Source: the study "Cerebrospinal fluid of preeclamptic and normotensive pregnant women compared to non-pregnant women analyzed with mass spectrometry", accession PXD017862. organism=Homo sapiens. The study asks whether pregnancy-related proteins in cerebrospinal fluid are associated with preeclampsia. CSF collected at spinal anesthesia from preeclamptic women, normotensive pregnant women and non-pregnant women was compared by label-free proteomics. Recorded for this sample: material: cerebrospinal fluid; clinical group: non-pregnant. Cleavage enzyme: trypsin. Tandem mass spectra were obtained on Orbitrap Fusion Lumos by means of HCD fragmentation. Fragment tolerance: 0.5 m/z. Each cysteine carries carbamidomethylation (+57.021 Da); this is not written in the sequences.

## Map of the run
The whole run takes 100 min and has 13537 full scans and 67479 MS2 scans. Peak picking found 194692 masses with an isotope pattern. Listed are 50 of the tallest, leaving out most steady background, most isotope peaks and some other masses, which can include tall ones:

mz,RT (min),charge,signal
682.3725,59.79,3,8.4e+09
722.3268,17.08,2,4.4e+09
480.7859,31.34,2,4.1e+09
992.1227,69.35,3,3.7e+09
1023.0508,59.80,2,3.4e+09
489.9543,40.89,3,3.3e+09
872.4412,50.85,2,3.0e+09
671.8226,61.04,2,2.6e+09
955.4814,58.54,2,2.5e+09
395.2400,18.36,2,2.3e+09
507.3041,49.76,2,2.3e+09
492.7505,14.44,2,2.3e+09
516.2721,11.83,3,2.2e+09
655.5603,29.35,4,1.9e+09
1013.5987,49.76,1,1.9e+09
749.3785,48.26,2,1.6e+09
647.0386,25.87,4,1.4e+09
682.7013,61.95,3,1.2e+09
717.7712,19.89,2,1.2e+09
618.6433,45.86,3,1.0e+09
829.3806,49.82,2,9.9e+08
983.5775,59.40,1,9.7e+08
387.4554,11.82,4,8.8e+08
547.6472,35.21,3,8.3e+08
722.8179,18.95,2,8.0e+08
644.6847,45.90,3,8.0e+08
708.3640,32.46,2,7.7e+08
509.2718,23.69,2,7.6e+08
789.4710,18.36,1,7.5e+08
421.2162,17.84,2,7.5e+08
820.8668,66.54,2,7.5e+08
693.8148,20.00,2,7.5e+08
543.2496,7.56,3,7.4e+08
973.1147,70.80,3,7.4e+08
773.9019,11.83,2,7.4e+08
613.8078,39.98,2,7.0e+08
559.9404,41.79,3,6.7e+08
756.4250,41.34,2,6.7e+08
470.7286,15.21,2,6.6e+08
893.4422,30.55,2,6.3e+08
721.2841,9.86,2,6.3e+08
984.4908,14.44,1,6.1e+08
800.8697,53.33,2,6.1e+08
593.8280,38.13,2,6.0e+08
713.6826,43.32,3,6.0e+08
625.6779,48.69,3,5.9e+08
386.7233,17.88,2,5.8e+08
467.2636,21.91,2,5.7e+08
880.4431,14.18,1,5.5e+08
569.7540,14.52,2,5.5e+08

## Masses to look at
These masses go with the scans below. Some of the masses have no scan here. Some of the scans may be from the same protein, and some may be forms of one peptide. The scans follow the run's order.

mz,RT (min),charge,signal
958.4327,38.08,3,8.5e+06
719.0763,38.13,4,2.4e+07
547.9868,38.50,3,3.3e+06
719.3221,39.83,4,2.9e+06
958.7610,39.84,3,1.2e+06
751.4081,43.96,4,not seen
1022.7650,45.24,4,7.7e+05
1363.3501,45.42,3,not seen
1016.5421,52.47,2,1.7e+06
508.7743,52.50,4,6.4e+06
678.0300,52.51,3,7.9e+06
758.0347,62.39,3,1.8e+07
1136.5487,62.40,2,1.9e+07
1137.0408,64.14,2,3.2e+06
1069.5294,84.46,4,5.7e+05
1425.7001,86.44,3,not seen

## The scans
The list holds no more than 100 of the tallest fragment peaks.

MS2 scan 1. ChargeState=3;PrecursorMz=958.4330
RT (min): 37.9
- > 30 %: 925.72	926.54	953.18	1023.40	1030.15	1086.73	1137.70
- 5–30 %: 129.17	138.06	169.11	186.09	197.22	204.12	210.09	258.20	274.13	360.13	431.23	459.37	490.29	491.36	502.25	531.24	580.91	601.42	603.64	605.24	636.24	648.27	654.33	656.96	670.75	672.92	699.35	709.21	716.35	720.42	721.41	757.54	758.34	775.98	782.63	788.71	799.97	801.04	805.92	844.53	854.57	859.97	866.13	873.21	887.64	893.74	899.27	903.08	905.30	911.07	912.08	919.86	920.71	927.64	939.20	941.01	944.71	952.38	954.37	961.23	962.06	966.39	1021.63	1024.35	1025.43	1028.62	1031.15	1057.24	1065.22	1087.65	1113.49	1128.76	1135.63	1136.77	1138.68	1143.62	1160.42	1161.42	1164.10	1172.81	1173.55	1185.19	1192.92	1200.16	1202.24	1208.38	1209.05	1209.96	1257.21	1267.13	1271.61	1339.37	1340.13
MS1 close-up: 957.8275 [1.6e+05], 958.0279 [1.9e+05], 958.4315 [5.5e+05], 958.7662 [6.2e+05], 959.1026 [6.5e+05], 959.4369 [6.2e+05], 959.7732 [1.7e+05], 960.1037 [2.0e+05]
Peptide call: VPFDAATLHTSTAMAAQHGMDDDGTGQK, 0.99
Protein: Gelsolin (GSN, P06396)
Ions assigned: 138.06 is y2++, 490.29 is y5, 605.24 is y6, 720.42 is y7, 966.39 is y9, 1023.40 is y10, 1160.42 is y11, 580.91 is y11++, 911.07 is y18++, 1030.15 is y20++, 1086.73 is y21++, 1172.81 is y23++, 1339.37 is y26++, 197.22 is b2, 459.37 is b4, 601.42 is b6, 656.96 is b13++, 1271.61 is b25++, 169.11 is a2, 431.23 is a4, 502.25 is a5, 758.34 is b15++ or y22+++, 925.72 is y27+++ or b18++, 491.36 is y5 iso1, 1024.35 is y10 iso1, 1161.42 is y11 iso1

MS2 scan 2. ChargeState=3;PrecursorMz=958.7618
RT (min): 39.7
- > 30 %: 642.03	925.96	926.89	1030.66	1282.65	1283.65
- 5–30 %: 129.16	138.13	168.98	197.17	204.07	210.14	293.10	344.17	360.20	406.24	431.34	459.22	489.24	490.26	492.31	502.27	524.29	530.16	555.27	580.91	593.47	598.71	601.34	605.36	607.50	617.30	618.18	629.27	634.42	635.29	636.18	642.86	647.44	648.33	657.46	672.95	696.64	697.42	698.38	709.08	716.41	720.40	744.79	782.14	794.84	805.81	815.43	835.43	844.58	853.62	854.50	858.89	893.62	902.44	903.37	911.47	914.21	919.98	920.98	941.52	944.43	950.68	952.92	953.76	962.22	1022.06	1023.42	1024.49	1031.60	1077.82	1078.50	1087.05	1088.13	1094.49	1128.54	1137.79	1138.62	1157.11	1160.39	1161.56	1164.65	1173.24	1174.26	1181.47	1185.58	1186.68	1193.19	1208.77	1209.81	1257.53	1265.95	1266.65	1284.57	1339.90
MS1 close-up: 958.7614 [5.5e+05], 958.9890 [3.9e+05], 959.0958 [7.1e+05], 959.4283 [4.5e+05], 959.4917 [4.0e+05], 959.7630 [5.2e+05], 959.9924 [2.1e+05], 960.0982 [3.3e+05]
Compared with scan 1, the neutral mass is about 0.99 Da heavier. Shared peaks include that scan's y6, y7, y10, y11, y11++, y18++, y21++ and y23++.
Peptide call: VPFDAATLHTSTAMAAQ(+0.98)HGMDDDGTGQK, 0.90
Protein: Gelsolin (GSN, P06396)
Ions assigned: 138.13 is y2++, 490.26 is y5, 605.36 is y6, 720.40 is y7, 835.43 is y8, 1023.42 is y10, 1160.39 is y11, 580.91 is y11++, 716.41 is y14++, 782.14 is y15++, 911.47 is y18++, 962.22 is y19++, 642.03 is y19+++, 1030.66 is y20++, 1087.05 is y21++, 1137.79 is y22++, 1173.24 is y23++, 1208.77 is y24++, 1265.95 is y25++, 844.58 is y25+++, 925.96 is y27+++, 197.17 is b2, 344.17 is b3, 459.22 is b4, 530.16 is b5, 601.34 is b6, 815.43 is b8, 1193.19 is b23++, 129.16 is y1-H2O, 858.89 is y17-H2O++, 902.44 is y18-H2O++, 1128.54 is y22-H2O++, 502.27 is a5, 1024.49 is y10 iso1, 1161.56 is y11 iso1

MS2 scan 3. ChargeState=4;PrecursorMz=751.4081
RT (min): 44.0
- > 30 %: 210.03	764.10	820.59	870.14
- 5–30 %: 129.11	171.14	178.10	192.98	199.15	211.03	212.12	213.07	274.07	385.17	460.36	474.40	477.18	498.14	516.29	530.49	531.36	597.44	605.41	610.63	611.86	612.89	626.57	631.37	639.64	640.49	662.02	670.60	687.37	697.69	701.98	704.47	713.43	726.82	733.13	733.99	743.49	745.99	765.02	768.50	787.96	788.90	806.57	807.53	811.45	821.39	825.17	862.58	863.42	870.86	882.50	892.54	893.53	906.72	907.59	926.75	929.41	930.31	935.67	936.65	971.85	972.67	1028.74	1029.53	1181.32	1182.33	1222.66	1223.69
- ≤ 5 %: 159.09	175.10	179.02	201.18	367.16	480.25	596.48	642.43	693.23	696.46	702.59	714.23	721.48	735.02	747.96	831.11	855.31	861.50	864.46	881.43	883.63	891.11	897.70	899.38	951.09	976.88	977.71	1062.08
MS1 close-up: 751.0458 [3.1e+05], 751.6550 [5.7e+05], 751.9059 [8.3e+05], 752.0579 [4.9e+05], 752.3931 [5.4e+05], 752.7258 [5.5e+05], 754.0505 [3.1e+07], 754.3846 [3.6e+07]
Peptide call: VVQ(+0.98)GKEPAHLMSLFGGKPMIIYKGGTSR, 0.75 or VVQGKEPAHLMSLFGGKPMIIYKGGTSR at M+1, 0.20
Deamidation and a 13C precursor both add about 1 Da.
Protein: Gelsolin (GSN, P06396)
Ions assigned, taking the likeliest candidate: 175.10 is y1, 477.18 is y5, 605.41 is y6, 768.50 is y7, 881.43 is y8, 1222.66 is y11, 611.86 is y11++, 733.13 is y14++, 806.57 is y15++, 906.72 is y17++, 971.85 is y18++, 1028.74 is y19++, 1181.32 is y22++, 787.96 is y22+++, 892.54 is y25+++, 935.67 is y26+++, 199.15 is b2, 385.17 is b4, 642.43 is b6, 474.40 is b9++, 891.11 is b17++, 367.16 is b4-H2O, 721.48 is b7-H2O, 929.41 is b9-H2O, 171.14 is a2, 1223.69 is y11 iso1

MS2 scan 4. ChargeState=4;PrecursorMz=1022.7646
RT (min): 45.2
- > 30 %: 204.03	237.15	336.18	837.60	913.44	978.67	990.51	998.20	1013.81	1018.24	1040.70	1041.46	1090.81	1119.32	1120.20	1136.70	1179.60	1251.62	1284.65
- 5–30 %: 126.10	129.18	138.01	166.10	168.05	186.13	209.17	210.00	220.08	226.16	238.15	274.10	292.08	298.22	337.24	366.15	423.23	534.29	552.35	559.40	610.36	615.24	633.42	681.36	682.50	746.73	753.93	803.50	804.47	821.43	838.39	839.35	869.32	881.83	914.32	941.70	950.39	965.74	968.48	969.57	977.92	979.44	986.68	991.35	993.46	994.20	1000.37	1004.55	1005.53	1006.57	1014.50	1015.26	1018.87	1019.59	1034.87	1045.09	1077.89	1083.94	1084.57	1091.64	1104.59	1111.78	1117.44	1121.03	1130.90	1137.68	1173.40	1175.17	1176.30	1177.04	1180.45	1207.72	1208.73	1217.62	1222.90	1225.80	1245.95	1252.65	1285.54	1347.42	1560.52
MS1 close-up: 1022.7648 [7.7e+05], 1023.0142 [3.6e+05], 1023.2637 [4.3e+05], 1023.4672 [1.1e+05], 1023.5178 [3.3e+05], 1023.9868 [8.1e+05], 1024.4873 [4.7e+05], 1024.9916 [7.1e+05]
Peptide call: VHVSEEGTEPEAMLQVLGPKPALPAGTEDTAKEDAAN(+0.98)RK at M+1, 0.65 or VHVSEEGTEPEAMLQ(+0.98)VLGPKPALPAGTEDTAKEDAANRK at M+1, 0.20
Protein: Gelsolin (GSN, P06396)
Ions assigned, taking the likeliest candidate: 1104.59 is y10, 610.36 is y11++, 753.93 is y14++, 978.67 is y19++, 1090.81 is y21++, 1119.32 is y22++, 1176.30 is y23++, 1225.80 is y24++, 941.70 is y27+++, 1560.52 is y30++, 1040.70 is y30+++, 1117.44 is y32+++, 1136.70 is y33+++, 1179.60 is y34+++, 1251.62 is y36+++, 1284.65 is y37+++, 237.15 is b2, 336.18 is b3, 423.23 is b4, 552.35 is b5, 681.36 is b6, 968.48 is b9, 633.42 is b12++, 837.60 is b24+++, 129.18 is y1-H2O, 534.29 is b5-H2O, 821.43 is b8-H2O, 950.39 is b9-H2O, 209.17 is a2, 1018.24 is parent-H2O++++, 682.50 is b6 iso1, 969.57 is b9 iso1

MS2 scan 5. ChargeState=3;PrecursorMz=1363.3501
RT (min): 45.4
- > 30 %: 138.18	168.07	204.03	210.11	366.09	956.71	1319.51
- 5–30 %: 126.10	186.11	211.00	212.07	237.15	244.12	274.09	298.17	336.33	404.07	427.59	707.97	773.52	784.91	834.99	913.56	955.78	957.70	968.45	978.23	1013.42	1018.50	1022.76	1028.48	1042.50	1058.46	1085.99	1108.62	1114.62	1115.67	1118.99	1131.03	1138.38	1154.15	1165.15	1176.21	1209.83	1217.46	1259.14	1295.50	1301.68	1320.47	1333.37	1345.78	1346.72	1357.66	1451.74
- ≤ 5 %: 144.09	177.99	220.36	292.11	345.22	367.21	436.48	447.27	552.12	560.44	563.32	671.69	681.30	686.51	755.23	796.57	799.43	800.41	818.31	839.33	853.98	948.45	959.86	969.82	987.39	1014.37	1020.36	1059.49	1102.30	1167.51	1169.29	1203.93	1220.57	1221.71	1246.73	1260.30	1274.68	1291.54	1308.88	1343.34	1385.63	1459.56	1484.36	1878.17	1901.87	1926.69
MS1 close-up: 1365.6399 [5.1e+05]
Peptide call: VHVSEEGTEPEAMLQVLGPKPALPAGTEDTAKEDAAN(+0.98)RK at M+1, 0.30
Protein: Gelsolin (GSN, P06396), if the peptide is right
Ions assigned: 210.11 is y3++, 560.44 is y5, 1042.50 is y20++, 1176.21 is y23++, 237.15 is b2, 336.33 is b3, 681.30 is b6, 839.33 is b8, 968.45 is b9, 1319.51 is b26++, 956.71 is b28+++, 1138.38 is b33+++

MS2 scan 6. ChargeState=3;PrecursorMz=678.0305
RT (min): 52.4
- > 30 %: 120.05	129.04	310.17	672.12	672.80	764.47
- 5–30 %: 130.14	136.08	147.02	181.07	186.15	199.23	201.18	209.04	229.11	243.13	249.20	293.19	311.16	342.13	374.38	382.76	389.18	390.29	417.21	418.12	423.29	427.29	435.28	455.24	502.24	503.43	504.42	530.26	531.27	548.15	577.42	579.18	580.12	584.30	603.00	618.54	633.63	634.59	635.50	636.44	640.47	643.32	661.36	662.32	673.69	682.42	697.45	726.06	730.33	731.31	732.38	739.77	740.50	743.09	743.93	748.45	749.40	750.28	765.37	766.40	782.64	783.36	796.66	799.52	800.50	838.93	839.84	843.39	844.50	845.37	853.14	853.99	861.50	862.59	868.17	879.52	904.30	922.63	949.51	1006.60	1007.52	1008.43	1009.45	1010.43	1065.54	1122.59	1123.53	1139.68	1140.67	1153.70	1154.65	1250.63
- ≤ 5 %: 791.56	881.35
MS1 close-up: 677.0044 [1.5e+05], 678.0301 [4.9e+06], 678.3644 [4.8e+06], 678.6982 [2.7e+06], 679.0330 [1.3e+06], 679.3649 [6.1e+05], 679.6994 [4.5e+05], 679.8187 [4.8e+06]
Peptide call: EPAHLMSLFGGKPMIIYK, 0.99
Protein: Gelsolin (GSN, P06396)
Ions assigned: 147.02 is y1, 310.17 is y2, 423.29 is y3, 764.47 is y6, 382.76 is y6++, 949.51 is y8, 1006.60 is y9, 1153.70 is y10, 577.42 is y10++, 743.09 is y13++, 799.52 is y14++, 868.17 is y15++, 603.00 is y16+++, 435.28 is b4, 879.52 is b8, 1140.67 is b11, 129.04 is y1-H2O, 293.19 is y2-NH3, 417.21 is b4-H2O, 530.26 is b5-H2O, 661.36 is b6-H2O, 861.50 is b8-H2O, 1065.54 is b10-H2O, 1122.59 is b11-H2O, 1250.63 is b12-H2O, 796.66 is b15-H2O++, 853.14 is b16-H2O++, 199.23 is a2, 672.12 is parent-H2O+++, 120.05 is imm F, 136.08 is imm Y, 418.12 is b4-H2O iso1, 531.27 is b5-H2O iso1, 662.32 is b6-H2O iso1, 765.37 is y6 iso1, 862.59 is b8-H2O iso1, 1007.52 is y9 iso1, 1123.53 is b11-H2O iso1

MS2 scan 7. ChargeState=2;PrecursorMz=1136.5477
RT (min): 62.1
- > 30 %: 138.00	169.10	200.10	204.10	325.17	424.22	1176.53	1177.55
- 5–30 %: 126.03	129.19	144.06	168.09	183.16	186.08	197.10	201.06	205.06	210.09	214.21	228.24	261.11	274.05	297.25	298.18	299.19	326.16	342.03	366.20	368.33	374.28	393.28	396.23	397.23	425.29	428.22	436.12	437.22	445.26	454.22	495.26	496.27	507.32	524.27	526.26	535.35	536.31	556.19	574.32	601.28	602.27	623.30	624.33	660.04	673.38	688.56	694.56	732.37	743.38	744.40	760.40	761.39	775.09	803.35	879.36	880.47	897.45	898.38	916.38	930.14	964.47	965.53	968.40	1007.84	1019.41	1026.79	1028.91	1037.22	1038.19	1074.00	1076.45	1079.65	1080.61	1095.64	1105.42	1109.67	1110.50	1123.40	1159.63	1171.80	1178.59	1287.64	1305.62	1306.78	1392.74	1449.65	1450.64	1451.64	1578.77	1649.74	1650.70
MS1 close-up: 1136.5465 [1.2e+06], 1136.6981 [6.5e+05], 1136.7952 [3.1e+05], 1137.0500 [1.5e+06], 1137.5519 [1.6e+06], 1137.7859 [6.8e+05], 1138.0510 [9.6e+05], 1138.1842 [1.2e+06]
Peptide call: AQPVQVAEGSEPDGFWEALGGK, 0.99
Protein: Gelsolin (GSN, P06396)
Ions assigned: 204.10 is y2, 261.11 is y3, 374.28 is y4, 445.26 is y5, 574.32 is y6, 760.40 is y7, 964.47 is y9, 1176.53 is y11, 1305.62 is y12, 1392.74 is y13, 1449.65 is y14, 1578.77 is y15, 1649.74 is y16, 1037.22 is y20++, 200.10 is b2, 297.25 is b3, 396.23 is b4, 524.27 is b5, 623.30 is b6, 694.56 is b7, 880.47 is b9, 186.08 is y2-H2O, 428.22 is y5-NH3, 743.38 is y7-NH3, 1287.64 is y12-H2O, 183.16 is b2-NH3, 507.32 is b5-NH3, 368.33 is a4, 397.23 is b4 iso1, 965.53 is y9 iso1, 1177.55 is y11 iso1, 1306.78 is y12 iso1, 1450.64 is y14 iso1, 1650.70 is y16 iso1

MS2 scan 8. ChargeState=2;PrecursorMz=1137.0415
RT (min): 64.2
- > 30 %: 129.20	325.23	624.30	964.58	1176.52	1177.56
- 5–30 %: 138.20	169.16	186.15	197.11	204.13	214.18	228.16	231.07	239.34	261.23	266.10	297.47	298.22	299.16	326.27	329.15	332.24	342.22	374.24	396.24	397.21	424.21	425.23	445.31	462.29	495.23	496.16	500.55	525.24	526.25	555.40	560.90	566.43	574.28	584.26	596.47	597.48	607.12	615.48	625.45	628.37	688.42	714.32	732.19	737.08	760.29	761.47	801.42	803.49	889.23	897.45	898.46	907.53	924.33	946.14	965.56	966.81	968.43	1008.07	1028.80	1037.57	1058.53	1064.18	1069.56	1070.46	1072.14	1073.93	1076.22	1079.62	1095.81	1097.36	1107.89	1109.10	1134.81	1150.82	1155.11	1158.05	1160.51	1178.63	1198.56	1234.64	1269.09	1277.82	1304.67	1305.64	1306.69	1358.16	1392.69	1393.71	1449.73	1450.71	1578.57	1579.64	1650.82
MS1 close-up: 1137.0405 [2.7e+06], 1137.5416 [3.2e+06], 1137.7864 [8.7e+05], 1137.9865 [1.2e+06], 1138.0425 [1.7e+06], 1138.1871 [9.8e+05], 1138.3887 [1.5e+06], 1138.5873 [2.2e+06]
Relative to scan 7, this peptide measures about 0.99 Da heavier. The peaks in common include that scan's y6, y7, y9, y11, y12, y13, y14 and y15.
Peptide call: AQ(+0.98)PVQVAEGSEPDGFWEALGGK, 0.55 or AQPVQ(+0.98)VAEGSEPDGFWEALGGK, 0.40
Same sequence; the site is what is uncertain.
Protein: Gelsolin (GSN, P06396)
Ions assigned, taking the likeliest candidate: 204.13 is y2, 261.23 is y3, 374.24 is y4, 445.31 is y5, 574.28 is y6, 760.29 is y7, 907.53 is y8, 964.58 is y9, 1176.52 is y11, 1305.64 is y12, 1392.69 is y13, 1449.73 is y14, 1578.57 is y15, 298.22 is b3, 397.21 is b4, 525.24 is b5, 624.30 is b6, 968.43 is b10, 129.20 is y1-H2O, 186.15 is y2-H2O, 1069.56 is a11, 625.45 is b6 iso1, 761.47 is y7 iso1, 965.56 is y9 iso1, 1177.56 is y11 iso1, 1306.69 is y12 iso1, 1393.71 is y13 iso1, 1450.71 is y14 iso1, 1579.64 is y15 iso1

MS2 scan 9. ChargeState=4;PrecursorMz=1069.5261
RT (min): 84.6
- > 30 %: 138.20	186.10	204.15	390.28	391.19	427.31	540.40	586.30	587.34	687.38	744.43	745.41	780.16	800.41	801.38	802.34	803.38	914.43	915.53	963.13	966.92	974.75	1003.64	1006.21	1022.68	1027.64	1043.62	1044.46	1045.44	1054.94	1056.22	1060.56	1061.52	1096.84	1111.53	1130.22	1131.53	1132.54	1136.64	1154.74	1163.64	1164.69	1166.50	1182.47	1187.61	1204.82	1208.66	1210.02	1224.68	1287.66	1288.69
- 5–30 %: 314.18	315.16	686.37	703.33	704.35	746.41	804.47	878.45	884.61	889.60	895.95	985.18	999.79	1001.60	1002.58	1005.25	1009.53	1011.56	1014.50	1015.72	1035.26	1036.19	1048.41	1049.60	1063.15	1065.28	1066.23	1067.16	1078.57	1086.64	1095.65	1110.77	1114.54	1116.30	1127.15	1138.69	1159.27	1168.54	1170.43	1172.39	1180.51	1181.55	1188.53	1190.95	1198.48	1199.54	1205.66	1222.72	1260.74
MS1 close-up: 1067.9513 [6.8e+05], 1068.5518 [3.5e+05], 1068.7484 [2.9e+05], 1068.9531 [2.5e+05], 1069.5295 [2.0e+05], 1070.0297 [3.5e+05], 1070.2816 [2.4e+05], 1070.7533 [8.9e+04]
Peptide call: QGQIIYNWQ(+0.98)GAQSTQDEVAASAILTAQLDEELGGTPVQSR at M+1, 0.60 or QGQIIYNWQGAQSTQDEVAASAILTAQ(+0.98)LDEELGGTPVQSR at M+1, 0.20
Protein: Gelsolin (GSN, P06396), if the peptide is right
Ions assigned, taking the likeliest candidate: 390.28 is y3, 586.30 is y5, 687.38 is y6, 744.43 is y7, 801.38 is y8, 914.43 is y9, 1043.62 is y10, 1287.66 is y12, 1078.57 is y21++, 1163.64 is y23++, 186.10 is b2, 314.18 is b3, 427.31 is b4, 540.40 is b5, 703.33 is b6, 1003.64 is b8, 1132.54 is b9, 1260.74 is b11, 1095.65 is b20++, 686.37 is b6-NH3, 1086.64 is b20-H2O++, 1130.22 is b21-H2O++, 800.41 is b7-NH3 or y15++, 1114.54 is b9-H2O or y22++

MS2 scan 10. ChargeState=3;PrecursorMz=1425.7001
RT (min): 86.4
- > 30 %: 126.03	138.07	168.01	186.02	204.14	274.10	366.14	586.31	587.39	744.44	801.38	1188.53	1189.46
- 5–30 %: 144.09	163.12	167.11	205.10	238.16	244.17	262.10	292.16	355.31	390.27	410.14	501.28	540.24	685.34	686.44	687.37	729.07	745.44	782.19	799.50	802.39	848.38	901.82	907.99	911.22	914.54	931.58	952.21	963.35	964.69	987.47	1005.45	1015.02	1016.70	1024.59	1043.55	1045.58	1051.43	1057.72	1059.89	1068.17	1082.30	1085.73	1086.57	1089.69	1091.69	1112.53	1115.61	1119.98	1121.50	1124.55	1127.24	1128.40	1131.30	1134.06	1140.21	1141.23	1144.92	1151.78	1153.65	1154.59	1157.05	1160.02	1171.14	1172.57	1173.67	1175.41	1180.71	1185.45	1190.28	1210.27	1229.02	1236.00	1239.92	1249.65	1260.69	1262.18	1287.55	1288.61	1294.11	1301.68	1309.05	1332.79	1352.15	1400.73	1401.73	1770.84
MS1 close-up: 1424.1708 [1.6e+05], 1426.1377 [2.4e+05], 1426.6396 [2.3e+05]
Peptide call: QGQIIYNWQGAQSTQDEVAASAILTAQ(+0.98)LDEELGGTPVQSR at M+1, 0.40 or QGQIIYNWQGAQ(+0.98)STQDEVAASAILTAQLDEELGGTPVQSR at M+1, 0.20 or QGQIIYNWQ(+0.98)GAQSTQDEVAASAILTAQ(+0.98)LDEELGGTPVQSR, 0.15
Protein: Gelsolin (GSN, P06396), if the peptide is right
Ions assigned, taking the likeliest candidate: 262.10 is y2, 390.27 is y3, 586.31 is y5, 687.37 is y6, 744.44 is y7, 801.38 is y8, 914.54 is y9, 1043.55 is y10, 1172.57 is y11, 1287.55 is y12, 907.99 is y17++, 964.69 is y18++, 186.02 is b2, 540.24 is b5, 1188.53 is b10, 168.01 is b2-H2O, 410.14 is b4-NH3, 685.34 is b6-H2O, 1400.73 is y13 or y27++, 745.44 is y7 iso1, 802.39 is y8 iso1, 1189.46 is b10 iso1, 1288.61 is y12 iso1

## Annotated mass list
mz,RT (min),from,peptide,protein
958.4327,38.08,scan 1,VPFDAATLHTSTAMAAQHGMDDDGTGQK,GSN
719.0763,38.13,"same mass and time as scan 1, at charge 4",VPFDAATLHTSTAMAAQHGMDDDGTGQK,GSN
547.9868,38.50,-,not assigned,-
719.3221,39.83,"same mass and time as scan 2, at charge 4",VPFDAATLHTSTAMAAQ(+0.98)HGMDDDGTGQK,GSN
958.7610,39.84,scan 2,VPFDAATLHTSTAMAAQ(+0.98)HGMDDDGTGQK,GSN
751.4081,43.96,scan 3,VVQ(+0.98)GKEPAHLMSLFGGKPMIIYKGGTSR (uncertain),GSN
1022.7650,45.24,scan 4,VHVSEEGTEPEAMLQVLGPKPALPAGTEDTAKEDAAN(+0.98)RK at M+1 (uncertain),GSN
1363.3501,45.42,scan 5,VHVSEEGTEPEAMLQVLGPKPALPAGTEDTAKEDAAN(+0.98)RK at M+1 (only a guess),"GSN, if the peptide is right"
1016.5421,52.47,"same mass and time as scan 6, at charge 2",EPAHLMSLFGGKPMIIYK,GSN
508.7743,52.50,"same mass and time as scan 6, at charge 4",EPAHLMSLFGGKPMIIYK,GSN
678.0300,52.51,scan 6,EPAHLMSLFGGKPMIIYK,GSN
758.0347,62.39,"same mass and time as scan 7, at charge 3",AQPVQVAEGSEPDGFWEALGGK,GSN
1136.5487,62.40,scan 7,AQPVQVAEGSEPDGFWEALGGK,GSN
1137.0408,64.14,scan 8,AQ(+0.98)PVQVAEGSEPDGFWEALGGK (site uncertain),GSN
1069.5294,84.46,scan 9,QGQIIYNWQ(+0.98)GAQSTQDEVAASAILTAQLDEELGGTPVQSR at M+1 (uncertain),"GSN, if the peptide is right"
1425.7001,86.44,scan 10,QGQIIYNWQGAQSTQDEVAASAILTAQ(+0.98)LDEELGGTPVQSR at M+1 (only a guess),"GSN, if the peptide is right"

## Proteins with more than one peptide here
- Scans 1, 2, 3, 4, 6, 7 and 8: 5 peptides of Gelsolin (GSN, P06396). These scans cover residues 258-296, 420-447, 526-553 and 627-648 of its 782 residues. Scans 5, 9 and 10 may belong here too.